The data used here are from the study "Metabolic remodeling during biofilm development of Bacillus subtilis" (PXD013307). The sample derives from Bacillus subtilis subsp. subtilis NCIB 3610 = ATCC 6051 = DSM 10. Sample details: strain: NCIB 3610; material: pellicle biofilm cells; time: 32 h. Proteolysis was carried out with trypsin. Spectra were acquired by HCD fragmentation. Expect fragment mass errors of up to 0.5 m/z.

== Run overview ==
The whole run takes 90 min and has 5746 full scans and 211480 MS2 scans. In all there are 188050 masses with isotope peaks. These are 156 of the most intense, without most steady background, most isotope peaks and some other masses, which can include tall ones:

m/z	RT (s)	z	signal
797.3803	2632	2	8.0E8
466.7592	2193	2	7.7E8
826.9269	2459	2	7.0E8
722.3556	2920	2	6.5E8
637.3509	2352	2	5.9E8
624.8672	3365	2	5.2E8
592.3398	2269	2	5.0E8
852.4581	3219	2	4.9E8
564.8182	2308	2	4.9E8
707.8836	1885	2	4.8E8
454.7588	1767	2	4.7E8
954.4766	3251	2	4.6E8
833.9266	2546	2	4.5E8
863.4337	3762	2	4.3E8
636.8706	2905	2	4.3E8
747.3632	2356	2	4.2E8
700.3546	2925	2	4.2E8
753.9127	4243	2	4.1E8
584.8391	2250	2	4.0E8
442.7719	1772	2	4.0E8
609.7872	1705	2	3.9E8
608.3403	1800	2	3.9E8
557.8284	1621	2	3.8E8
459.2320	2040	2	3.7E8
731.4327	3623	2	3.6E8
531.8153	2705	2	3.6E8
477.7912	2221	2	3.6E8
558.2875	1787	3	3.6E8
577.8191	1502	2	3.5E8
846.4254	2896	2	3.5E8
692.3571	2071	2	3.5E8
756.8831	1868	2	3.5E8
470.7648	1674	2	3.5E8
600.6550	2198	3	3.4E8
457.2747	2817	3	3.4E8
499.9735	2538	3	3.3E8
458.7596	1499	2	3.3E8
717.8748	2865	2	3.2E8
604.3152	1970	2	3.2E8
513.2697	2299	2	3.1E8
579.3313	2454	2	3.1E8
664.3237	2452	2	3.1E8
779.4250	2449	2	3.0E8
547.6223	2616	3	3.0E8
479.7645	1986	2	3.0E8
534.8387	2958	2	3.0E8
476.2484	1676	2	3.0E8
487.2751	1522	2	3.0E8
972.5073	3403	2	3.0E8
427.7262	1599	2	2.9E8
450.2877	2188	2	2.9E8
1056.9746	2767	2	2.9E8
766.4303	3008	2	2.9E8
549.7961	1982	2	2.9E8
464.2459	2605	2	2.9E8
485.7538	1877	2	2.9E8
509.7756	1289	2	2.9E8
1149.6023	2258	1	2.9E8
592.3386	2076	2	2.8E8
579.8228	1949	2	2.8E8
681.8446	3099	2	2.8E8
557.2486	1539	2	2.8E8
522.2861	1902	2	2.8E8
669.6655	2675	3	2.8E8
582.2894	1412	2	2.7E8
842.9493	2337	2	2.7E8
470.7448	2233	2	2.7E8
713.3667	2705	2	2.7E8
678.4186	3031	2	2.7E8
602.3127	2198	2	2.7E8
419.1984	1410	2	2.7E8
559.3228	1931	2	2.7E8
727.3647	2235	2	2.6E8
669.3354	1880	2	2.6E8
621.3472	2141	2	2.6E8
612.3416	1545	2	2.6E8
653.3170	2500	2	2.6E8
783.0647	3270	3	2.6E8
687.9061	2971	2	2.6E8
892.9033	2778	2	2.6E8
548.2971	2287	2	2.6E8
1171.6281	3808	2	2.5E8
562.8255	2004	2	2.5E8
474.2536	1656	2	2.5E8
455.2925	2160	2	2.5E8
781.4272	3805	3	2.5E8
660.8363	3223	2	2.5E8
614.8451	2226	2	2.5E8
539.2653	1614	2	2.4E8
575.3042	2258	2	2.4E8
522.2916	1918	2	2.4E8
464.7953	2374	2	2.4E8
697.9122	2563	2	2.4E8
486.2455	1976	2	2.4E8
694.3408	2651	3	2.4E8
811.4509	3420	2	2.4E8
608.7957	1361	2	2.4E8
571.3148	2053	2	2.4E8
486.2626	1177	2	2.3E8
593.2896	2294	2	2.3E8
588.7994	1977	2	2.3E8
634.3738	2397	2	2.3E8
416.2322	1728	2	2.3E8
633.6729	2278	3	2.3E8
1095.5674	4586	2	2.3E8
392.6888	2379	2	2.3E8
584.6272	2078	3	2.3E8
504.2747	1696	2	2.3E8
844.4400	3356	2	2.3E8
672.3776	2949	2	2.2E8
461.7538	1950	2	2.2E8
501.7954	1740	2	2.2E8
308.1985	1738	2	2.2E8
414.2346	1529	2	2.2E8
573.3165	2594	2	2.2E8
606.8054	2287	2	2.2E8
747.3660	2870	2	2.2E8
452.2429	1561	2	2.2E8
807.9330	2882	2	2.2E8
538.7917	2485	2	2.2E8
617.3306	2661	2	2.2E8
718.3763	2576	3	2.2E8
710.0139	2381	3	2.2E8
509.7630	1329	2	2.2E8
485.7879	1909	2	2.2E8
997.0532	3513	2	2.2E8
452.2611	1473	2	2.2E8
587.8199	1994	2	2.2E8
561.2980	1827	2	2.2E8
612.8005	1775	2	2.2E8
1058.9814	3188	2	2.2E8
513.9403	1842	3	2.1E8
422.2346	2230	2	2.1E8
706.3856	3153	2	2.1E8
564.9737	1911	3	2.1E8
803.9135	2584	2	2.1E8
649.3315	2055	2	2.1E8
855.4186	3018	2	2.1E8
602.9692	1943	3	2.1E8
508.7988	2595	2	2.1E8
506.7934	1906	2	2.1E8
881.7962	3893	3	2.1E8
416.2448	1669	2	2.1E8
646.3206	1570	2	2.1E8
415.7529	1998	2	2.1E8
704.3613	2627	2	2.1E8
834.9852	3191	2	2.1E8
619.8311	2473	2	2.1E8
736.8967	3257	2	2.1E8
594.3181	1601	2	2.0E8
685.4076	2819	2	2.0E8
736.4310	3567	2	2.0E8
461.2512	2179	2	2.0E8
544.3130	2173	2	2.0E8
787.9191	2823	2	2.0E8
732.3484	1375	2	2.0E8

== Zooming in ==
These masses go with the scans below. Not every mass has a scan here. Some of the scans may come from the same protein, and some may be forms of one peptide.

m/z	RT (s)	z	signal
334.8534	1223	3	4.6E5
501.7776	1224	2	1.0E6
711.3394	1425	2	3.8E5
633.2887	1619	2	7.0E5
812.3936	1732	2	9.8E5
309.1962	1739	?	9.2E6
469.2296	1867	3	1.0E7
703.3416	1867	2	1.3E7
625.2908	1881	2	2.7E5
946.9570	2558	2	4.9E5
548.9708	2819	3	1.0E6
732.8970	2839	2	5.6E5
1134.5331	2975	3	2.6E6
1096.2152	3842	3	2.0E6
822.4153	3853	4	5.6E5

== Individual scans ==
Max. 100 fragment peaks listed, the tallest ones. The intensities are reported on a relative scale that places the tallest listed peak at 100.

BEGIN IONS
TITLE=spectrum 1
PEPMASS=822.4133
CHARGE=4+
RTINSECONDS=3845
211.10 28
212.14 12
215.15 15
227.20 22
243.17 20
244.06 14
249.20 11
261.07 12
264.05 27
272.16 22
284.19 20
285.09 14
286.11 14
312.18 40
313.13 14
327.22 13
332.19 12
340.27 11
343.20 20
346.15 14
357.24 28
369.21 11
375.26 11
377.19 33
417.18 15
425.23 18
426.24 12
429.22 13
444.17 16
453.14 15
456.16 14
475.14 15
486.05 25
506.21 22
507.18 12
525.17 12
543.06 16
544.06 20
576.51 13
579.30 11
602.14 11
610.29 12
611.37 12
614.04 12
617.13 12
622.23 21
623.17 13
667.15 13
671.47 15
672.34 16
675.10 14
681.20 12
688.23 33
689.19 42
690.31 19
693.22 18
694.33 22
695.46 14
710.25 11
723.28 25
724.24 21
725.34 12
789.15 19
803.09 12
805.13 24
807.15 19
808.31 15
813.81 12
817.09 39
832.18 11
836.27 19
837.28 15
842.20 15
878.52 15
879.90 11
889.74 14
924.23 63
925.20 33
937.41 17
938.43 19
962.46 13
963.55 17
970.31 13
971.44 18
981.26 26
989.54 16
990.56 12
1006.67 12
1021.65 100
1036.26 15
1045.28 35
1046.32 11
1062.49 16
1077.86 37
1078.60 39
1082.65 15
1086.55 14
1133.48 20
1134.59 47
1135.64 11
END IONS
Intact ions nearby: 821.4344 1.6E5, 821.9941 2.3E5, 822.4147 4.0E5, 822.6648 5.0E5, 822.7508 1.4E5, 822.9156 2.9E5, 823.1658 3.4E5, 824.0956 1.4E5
Peak assignments: 924.23 is b19++; 1045.28 is b21++ or b11; 723.28 is y6; 272.16 is b3; 622.23 is y5; 836.27 is y7; 937.41 is y8; 444.17 is b5; 543.06 is b6 or y9++; 475.14 is y4; 346.15 is y3; 525.17 is b6-H2O
Potential peptides:
1. DGVDGVVSSTKPLSYGGNIIENFTLTFENGR | 0.90
From: Aminopeptidase AmpS (ampS, P39762)

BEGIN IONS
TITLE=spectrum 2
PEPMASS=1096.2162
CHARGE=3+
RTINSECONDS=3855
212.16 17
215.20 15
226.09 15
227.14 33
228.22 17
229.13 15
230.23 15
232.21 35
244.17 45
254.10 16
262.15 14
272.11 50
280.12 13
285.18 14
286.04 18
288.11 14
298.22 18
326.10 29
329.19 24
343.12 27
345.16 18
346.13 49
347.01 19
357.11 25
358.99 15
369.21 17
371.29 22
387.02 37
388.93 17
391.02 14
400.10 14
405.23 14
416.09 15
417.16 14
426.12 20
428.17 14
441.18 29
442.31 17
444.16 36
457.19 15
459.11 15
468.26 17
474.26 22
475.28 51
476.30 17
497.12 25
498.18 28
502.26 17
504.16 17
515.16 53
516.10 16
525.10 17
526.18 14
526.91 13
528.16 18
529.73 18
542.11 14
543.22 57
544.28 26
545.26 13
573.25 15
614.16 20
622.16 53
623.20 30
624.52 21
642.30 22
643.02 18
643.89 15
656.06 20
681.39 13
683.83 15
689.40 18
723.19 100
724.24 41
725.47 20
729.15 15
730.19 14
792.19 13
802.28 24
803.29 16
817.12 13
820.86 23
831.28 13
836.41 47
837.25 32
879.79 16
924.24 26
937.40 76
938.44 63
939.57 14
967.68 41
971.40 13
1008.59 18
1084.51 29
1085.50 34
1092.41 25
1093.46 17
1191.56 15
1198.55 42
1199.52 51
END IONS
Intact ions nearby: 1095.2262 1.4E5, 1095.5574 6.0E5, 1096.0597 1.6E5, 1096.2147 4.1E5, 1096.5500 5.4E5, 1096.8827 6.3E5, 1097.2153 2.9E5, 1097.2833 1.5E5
The same neutral mass as scan 1, at another charge and at about the same time. Shared peaks include that scan's b3, b5, y3, y4, y5, y6, y7 and y8.
Peak assignments: 723.19 is y6; 937.40 is y8; 543.22 is b6; 622.16 is y5; 475.28 is y4; 272.11 is b3; 346.13 is y3; 836.41 is y7; 244.17 is a3; 1198.55 is y10; 967.68 is y27+++; 724.24 is y6 M+1; 387.02 is b4; 444.16 is b5; 232.21 is y2; 837.25 is y7 M+1; 1084.51 is y9; 544.28 is b6 M+1; 642.30 is b7; 426.12 is b5-H2O; 476.30 is y4 M+1; 254.10 is b3-H2O; 457.19 is y4-H2O
Potential peptides:
1. DGVDGVVSSTKPLSYGGNIIENFTLTFENGR | 0.99
From: Aminopeptidase AmpS (ampS, P39762)

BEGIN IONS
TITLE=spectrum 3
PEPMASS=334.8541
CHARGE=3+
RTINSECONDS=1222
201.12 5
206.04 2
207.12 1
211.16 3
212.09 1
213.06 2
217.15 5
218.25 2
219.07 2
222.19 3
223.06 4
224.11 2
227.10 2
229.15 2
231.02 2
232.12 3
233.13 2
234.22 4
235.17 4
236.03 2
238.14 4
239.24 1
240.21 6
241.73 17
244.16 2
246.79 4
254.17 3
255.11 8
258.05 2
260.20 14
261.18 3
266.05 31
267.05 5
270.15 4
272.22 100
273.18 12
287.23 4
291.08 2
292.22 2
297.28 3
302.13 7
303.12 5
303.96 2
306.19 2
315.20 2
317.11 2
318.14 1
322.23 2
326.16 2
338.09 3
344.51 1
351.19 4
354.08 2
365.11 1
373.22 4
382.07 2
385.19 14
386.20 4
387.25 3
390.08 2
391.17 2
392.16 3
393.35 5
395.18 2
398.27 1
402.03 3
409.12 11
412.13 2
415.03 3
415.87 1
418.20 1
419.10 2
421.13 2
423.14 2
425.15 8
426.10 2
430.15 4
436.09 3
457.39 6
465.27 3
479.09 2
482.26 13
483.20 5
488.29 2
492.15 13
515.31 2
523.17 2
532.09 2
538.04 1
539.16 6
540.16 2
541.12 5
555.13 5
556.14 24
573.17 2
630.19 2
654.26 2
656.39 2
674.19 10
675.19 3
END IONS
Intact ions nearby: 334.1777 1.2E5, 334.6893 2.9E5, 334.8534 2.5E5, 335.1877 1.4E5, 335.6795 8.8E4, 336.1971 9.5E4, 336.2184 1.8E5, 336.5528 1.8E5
Peak assignments: 260.20 is y2; 674.19 is y6; 201.12 is b2; 373.22 is y3; 675.19 is y6 M+1; 630.19 is b6; 488.29 is y4
Potential peptides:
1. AEKGEDILK | 0.90
From: Aminopeptidase AmpS (ampS, P39762)

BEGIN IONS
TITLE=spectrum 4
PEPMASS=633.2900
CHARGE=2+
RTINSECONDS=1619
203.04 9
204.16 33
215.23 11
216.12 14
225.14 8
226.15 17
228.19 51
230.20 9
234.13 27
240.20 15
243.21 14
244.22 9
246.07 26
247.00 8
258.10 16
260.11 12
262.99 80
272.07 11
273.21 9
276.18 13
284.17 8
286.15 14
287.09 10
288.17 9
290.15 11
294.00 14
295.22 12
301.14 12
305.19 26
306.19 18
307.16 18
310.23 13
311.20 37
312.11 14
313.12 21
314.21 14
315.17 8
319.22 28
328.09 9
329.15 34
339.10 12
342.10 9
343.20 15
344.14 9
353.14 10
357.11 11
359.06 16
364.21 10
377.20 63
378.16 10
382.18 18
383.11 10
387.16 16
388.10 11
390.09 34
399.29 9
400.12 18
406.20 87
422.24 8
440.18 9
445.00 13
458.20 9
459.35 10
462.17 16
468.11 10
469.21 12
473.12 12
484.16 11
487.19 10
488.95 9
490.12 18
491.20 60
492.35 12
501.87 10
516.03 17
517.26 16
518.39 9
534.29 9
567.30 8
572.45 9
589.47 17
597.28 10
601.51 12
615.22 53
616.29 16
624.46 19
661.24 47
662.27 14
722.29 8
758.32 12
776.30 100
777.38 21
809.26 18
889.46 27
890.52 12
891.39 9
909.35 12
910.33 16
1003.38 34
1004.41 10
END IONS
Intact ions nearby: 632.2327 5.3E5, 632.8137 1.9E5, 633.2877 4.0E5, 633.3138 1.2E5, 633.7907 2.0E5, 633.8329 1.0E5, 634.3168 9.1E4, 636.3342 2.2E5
Peak assignments: 776.30 is y8; 262.99 is b2; 377.20 is b3; 491.20 is y5; 661.24 is y7; 1003.38 is y10; 390.09 is y4; 204.16 is y2; 319.22 is y3; 889.46 is y9; 777.38 is y8 M+1; 624.46 is precursor-H2O++; 490.12 is b4; 462.17 is a4; 359.06 is b3-H2O; 492.35 is y5 M+1; 473.12 is b4-NH3 or y5-H2O; 890.52 is y9 M+1; 758.32 is b7-NH3 or y8-H2O; 1004.41 is y10 M+1; 378.16 is b3 M+1
Potential peptides:
1. DM(+15.99)NIDGITADGK | 0.99
From: Aminopeptidase AmpS (ampS, P39762)

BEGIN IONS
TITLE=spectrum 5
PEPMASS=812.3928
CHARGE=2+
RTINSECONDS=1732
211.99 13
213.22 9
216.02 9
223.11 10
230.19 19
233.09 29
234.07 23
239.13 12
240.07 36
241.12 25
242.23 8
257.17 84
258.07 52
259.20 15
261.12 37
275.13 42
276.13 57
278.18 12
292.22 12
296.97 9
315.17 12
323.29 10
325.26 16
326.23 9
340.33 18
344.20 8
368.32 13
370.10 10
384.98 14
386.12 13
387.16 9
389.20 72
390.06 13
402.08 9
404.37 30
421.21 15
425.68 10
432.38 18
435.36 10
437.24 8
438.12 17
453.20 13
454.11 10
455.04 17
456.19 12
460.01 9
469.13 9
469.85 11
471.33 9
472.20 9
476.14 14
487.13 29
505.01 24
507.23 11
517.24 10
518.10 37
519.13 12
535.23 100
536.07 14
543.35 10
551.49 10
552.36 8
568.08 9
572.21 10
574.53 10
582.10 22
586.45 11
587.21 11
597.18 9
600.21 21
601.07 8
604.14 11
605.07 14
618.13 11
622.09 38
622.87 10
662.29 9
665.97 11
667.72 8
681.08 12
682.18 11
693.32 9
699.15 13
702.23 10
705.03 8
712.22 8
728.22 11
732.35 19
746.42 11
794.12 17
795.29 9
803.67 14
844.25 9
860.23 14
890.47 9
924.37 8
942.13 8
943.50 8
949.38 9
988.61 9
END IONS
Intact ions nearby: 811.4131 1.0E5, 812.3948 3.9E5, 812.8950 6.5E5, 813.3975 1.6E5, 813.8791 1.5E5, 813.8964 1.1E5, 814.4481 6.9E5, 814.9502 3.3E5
Peak assignments: 535.23 is y4; 257.17 is y2-H2O; 276.13 is b2; 275.13 is y2; 622.09 is y5; 404.37 is b3; 487.13 is b4-H2O; 600.21 is b5-H2O; 438.12 is y3; 536.07 is y4 M+1; 746.42 is b6; 618.13 is b5; 517.24 is y4-H2O; 601.07 is b5-H2O M+1
Potential peptides:
1. FQQTIQQQSPYQQ | 0.99
From: Uncharacterized protein YusN (yusN, O32180)

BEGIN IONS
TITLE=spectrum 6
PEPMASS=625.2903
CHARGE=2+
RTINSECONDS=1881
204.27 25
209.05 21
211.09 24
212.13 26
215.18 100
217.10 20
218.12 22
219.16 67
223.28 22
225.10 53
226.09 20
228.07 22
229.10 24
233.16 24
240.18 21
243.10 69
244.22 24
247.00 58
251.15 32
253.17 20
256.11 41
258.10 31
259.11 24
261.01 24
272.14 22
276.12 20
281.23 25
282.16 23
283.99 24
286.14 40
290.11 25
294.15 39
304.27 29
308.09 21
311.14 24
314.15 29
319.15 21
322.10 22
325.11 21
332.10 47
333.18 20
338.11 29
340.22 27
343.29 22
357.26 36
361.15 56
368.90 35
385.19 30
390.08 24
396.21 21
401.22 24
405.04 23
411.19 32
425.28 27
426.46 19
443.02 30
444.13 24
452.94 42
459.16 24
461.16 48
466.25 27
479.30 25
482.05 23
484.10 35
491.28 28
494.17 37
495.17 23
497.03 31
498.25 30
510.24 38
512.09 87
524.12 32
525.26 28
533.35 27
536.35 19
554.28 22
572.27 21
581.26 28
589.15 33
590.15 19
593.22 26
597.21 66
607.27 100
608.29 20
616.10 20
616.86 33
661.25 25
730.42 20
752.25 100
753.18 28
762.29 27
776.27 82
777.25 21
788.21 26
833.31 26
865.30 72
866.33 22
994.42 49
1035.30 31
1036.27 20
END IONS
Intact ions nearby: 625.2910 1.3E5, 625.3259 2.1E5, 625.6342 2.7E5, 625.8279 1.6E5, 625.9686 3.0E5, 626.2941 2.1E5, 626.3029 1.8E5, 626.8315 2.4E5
Compared with scan 4, this peptide measures about 16.00 Da lighter. Shared peaks include that scan's y2, y3, y4, y5, y7 and y8. Shifted by that mass: that scan's b2 to 247.00, b3 to 361.15.
Peak assignments: 776.27 is y8; 219.16 is a2; 247.00 is b2; 361.15 is b3; 589.15 is b5; 491.28 is y5; 661.25 is y7; 204.27 is y2; 229.10 is b2-H2O; 390.08 is y4; 572.27 is b5-NH3; 777.25 is y8 M+1; 319.15 is y3
Potential peptides:
1. DMNIDGITADGK | 0.99
From: Aminopeptidase AmpS (ampS, P39762)

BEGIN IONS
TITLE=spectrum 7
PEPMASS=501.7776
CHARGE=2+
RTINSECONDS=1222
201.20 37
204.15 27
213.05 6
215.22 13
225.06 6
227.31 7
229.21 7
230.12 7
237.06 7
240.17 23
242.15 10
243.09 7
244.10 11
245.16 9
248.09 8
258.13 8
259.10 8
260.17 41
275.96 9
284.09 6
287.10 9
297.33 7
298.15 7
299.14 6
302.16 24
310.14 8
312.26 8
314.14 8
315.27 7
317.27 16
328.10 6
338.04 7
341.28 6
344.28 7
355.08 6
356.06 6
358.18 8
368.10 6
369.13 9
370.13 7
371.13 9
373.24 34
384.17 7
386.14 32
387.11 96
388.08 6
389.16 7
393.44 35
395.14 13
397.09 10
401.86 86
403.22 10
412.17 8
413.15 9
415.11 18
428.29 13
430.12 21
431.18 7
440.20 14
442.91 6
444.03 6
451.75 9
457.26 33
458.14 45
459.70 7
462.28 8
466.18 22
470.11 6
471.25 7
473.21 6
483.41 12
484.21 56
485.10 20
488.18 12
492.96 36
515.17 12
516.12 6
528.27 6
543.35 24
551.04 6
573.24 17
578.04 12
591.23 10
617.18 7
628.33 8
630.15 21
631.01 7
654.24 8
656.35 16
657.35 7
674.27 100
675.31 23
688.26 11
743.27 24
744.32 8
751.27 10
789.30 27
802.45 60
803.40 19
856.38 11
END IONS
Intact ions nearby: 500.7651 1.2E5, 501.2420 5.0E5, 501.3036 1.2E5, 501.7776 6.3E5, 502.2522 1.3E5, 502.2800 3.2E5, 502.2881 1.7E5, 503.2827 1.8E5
The same neutral mass as scan 3, in a different charge state and at about the same time. Shared peaks include scan 3's b2, b6, y2, y3, y4 and y6.
Peak assignments: 674.27 is y6; 401.86 is y7++; 802.45 is y7; 260.17 is y2; 201.20 is b2; 492.96 is precursor-H2O++; 373.24 is y3; 386.14 is b4; 743.27 is b7; 675.31 is y6 M+1; 466.18 is y8++; 630.15 is b6; 803.40 is y7 M+1; 656.35 is y6-H2O; 515.17 is b5; 488.18 is y4; 856.38 is b8; 242.15 is y2-H2O; 369.13 is b4-NH3; 744.32 is b7 M+1; 471.25 is y4-NH3; 631.01 is b6 M+1; 368.10 is b4-H2O
Potential peptides:
1. AEKGEDILK | 0.99
From: Aminopeptidase AmpS (ampS, P39762)

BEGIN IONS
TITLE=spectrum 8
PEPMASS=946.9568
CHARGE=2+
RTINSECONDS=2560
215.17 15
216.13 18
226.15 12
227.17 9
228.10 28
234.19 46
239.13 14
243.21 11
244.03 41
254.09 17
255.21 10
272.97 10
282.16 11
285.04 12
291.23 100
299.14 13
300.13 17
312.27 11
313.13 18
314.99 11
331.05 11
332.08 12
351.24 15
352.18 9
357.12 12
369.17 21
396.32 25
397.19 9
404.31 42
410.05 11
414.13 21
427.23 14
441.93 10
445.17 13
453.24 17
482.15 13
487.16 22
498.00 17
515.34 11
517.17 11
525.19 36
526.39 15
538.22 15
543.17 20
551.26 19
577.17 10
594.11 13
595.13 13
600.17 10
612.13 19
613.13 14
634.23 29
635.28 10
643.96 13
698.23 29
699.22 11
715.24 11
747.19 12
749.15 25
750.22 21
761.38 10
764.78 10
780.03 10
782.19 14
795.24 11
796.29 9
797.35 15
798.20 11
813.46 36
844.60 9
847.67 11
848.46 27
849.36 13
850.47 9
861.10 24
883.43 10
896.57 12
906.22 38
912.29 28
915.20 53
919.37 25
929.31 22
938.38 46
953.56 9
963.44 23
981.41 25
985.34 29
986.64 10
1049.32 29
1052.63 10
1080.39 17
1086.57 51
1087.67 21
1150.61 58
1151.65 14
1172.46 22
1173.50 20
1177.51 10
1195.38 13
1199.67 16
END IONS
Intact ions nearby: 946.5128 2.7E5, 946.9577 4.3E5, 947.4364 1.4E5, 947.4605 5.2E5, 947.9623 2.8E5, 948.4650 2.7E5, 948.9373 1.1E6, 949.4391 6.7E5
Peak assignments: 291.23 is y3; 1150.61 is y10; 938.38 is precursor-H2O++; 234.19 is y2; 404.31 is y4; 525.19 is b5-H2O or y9++; 813.46 is y7; 981.41 is b9; 396.32 is b4-H2O; 963.44 is b9-H2O; 551.26 is y5; 216.13 is y2-H2O; 300.13 is b3; 1151.65 is y10 M+1; 282.16 is b3-H2O
Potential peptides:
1. EGLNESITHVDFM(+15.99)IGSK | 0.99
From: Aminopeptidase AmpS (ampS, P39762)

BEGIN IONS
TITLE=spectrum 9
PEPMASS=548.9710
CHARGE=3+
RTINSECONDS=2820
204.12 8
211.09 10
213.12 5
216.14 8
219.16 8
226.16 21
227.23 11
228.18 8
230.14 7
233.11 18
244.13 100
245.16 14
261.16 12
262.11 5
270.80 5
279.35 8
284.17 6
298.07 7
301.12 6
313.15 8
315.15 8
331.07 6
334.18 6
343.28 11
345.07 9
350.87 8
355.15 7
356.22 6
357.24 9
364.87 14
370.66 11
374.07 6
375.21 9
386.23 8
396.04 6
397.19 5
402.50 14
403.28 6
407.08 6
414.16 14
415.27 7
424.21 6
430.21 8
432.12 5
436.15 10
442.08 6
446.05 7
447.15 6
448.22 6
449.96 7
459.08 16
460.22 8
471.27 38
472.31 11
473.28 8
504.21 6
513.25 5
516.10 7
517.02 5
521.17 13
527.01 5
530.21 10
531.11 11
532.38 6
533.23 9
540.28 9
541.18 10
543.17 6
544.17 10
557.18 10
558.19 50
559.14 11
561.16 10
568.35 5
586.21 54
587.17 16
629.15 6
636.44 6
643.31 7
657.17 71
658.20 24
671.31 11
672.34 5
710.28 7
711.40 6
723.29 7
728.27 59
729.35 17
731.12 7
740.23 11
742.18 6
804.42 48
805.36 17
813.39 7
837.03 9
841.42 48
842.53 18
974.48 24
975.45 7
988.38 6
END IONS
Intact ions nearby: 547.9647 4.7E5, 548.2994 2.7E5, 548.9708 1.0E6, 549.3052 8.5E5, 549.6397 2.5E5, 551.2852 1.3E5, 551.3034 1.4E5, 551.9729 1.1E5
Peak assignments: nothing assigned
Potential peptides: no reliable match

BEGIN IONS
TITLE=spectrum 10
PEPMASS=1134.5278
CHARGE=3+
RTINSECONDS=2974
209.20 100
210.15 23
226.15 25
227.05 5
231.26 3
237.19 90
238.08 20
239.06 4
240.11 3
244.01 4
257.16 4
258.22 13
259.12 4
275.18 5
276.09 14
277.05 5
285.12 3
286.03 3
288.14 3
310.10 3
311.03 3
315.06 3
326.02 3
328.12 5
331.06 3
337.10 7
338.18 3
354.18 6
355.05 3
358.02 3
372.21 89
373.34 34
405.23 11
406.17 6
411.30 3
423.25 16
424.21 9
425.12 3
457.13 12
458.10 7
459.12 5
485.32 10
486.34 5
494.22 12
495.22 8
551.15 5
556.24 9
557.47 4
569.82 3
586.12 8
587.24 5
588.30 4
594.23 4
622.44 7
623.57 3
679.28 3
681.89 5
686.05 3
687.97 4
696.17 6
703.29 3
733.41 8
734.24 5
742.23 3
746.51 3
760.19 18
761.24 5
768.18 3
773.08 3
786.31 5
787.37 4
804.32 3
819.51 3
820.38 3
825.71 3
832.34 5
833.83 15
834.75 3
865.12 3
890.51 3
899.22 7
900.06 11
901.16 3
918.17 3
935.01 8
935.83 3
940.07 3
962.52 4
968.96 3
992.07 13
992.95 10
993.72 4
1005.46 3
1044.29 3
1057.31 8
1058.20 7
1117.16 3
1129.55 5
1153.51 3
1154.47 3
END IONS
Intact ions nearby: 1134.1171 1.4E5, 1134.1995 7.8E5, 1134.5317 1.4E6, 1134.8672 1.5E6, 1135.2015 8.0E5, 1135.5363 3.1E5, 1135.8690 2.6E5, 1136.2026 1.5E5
Peak assignments: 209.20 is a2; 237.19 is b2; 372.21 is y3; 760.19 is b15++; 423.25 is b3; 833.83 is b16++; 276.09 is b5++; 992.07 is b19++; 258.22 is y2-NH3; 494.22 is b4; 405.23 is b3-H2O; 485.32 is y4; 556.24 is b16+++; 733.41 is y6; 354.18 is y3-H2O; 275.18 is y2; 257.16 is y2-H2O; 679.28 is b7
Potential peptides:
1. HVWAGAGSVN(+0.98)ESGHEFMANMPTEEVFTLPQK | 0.85
From: Aminopeptidase AmpS (ampS, P39762)

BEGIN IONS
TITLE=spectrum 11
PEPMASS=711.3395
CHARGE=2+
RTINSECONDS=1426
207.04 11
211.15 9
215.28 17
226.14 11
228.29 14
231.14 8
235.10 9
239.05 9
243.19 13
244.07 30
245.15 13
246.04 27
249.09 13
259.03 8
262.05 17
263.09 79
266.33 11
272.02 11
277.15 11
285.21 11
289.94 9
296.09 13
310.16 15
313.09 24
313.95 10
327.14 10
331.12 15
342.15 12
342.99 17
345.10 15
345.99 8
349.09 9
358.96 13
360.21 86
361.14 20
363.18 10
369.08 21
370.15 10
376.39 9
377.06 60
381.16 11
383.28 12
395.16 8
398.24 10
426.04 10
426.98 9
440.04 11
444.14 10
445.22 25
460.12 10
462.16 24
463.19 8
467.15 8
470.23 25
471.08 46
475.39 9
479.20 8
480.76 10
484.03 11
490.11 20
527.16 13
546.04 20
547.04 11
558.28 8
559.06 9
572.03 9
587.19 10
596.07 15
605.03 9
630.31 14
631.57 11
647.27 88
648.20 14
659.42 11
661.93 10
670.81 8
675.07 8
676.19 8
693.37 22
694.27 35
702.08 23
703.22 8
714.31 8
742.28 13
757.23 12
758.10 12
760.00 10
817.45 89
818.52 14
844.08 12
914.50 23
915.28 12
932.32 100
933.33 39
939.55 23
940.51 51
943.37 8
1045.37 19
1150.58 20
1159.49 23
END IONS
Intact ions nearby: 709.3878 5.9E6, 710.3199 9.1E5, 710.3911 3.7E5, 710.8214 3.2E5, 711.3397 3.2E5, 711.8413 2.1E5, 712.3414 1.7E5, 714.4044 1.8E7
Relative to scan 4, the neutral mass is about 156.10 Da heavier. Shared peaks include that scan's b2, b3 and b4. Shifted by that mass: scan 4's y2 to 360.21 (y3 here), y5 to 647.27 (y6 here), y7 to 817.45 (y8 here), y8 to 932.32 (y9 here), y10 to 1159.49 (y11 here).
Peak assignments: 932.32 is y9; 817.45 is y8; 647.27 is y6; 360.21 is y3; 263.09 is b2; 377.06 is b3; 933.33 is y9 M+1; 462.16 is a4; 1159.49 is y11; 490.11 is b4; 361.14 is y3 M+1; 1045.37 is b10-NH3 or y10; 648.20 is y6 M+1; 818.52 is y8 M+1; 358.96 is b3-H2O; 342.15 is y3-H2O; 757.23 is b7-H2O; 587.19 is b5-H2O; 235.10 is a2; 349.09 is a3; 467.15 is y9++
Potential peptides:
1. DM(+15.99)NIDGITADGKR | 0.99
From: Aminopeptidase AmpS (ampS, P39762)

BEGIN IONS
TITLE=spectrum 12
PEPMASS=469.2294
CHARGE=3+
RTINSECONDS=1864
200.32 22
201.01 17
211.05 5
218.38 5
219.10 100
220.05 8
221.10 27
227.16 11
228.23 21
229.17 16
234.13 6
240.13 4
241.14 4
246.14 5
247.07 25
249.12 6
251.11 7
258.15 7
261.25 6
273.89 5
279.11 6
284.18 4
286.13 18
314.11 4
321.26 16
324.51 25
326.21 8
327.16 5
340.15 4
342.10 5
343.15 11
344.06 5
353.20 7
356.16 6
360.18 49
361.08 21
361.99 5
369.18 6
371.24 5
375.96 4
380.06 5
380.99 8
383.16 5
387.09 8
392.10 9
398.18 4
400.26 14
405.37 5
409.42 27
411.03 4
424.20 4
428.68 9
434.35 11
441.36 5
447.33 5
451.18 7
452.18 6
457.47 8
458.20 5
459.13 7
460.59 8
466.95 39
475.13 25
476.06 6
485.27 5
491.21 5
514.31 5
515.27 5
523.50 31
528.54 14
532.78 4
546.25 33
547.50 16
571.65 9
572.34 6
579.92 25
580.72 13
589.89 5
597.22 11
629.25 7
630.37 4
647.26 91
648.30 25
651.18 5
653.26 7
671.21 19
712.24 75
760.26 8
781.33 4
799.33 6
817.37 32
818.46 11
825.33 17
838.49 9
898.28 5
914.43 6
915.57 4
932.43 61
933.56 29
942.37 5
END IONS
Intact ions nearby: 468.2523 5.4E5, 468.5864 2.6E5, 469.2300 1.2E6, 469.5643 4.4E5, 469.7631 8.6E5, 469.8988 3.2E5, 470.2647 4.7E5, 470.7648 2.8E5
Relative to scan 11, the neutral mass is about 16.00 Da lighter. Recurring here: scan 11's y3, y6, y8, y9 and y9++. Shifted by that mass: that scan's b2 to 247.07.
Peak assignments: 219.10 is a2; 647.26 is y6; 932.43 is y9; 360.18 is y3; 466.95 is y9++; 546.25 is y5; 817.37 is y8; 523.50 is y10++ or b10++; 933.56 is y9 M+1; 409.42 is y8++; 475.13 is y4; 648.30 is y6 M+1; 247.07 is b2; 286.13 is y2-NH3; 343.15 is y3-NH3 or b3-H2O; 818.46 is y8 M+1; 760.26 is y7; 380.99 is y7++; 476.06 is y4 M+1
Potential peptides:
1. DMNIDGITADGKR | 0.99
From: Aminopeptidase AmpS (ampS, P39762)

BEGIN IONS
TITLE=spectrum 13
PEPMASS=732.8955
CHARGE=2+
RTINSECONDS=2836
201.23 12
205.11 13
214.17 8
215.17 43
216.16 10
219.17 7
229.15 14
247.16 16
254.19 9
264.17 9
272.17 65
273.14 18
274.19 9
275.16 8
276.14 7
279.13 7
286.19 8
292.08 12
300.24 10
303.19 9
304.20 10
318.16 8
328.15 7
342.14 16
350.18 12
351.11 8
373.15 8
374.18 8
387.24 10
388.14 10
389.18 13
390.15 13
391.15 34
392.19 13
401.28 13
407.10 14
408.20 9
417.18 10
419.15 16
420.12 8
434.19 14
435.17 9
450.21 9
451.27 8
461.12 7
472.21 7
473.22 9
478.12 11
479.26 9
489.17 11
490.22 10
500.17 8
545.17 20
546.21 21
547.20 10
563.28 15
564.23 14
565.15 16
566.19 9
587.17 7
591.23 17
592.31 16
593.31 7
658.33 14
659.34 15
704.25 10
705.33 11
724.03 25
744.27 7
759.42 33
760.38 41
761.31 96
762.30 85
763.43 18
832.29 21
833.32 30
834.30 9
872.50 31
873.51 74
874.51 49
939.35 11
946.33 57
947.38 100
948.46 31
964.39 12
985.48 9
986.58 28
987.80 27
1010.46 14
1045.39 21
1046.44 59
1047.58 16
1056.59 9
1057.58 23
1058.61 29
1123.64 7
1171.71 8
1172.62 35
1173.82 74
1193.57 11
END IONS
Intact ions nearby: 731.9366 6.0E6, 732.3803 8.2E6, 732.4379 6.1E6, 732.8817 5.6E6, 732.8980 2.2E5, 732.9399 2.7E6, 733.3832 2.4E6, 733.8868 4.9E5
Peak assignments: 947.38 is y8; 761.31 is b6; 272.17 is b2; 1046.44 is y9; 391.15 is a3; 948.46 is y8 M+1; 833.32 is y7; 724.03 is precursor-H2O++; 591.23 is y5; 419.15 is b3; 1047.58 is y9 M+1; 401.28 is b3-H2O; 1193.57 is y10; 478.12 is y4; 704.25 is y6; 417.18 is y7++; 254.19 is b2-H2O; 834.30 is y7 M+1; 500.17 is b4-H2O; 1171.71 is b10-H2O; 461.12 is y4-NH3; 744.27 is b6-NH3
Potential peptides:
1. RDFVNELLTTEK | 0.90
From: Uncharacterized protein YusN (yusN, O32180)

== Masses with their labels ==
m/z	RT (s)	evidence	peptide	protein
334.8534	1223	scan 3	AEKGEDILK	ampS
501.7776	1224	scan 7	AEKGEDILK	ampS
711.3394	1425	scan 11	DM(+15.99)NIDGITADGKR	ampS
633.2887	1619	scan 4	DM(+15.99)NIDGITADGK	ampS
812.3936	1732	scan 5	FQQTIQQQSPYQQ	yusN
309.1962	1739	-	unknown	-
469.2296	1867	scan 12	DMNIDGITADGKR	ampS
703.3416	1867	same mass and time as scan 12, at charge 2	DMNIDGITADGKR	ampS
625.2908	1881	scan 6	DMNIDGITADGK	ampS
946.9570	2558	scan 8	EGLNESITHVDFM(+15.99)IGSK	ampS
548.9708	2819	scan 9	unknown	-
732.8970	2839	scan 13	RDFVNELLTTEK	yusN
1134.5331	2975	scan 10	HVWAGAGSVN(+0.98)ESGHEFMANMPTEEVFTLPQK	ampS
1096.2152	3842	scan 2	DGVDGVVSSTKPLSYGGNIIENFTLTFENGR	ampS
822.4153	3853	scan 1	DGVDGVVSSTKPLSYGGNIIENFTLTFENGR	ampS

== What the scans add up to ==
- Scans 1, 2, 3, 4, 6, 7, 8, 10, 11 and 12: 6 peptides of Aminopeptidase AmpS (ampS, P39762). These scans cover residues 227-288, 294-302 and 370-399 of its 410 residues.
- Scans 5 and 13: 2 peptides of Uncharacterized protein YusN (yusN, O32180). These scans cover residues 24-35 and 98-110 of its 110 residues.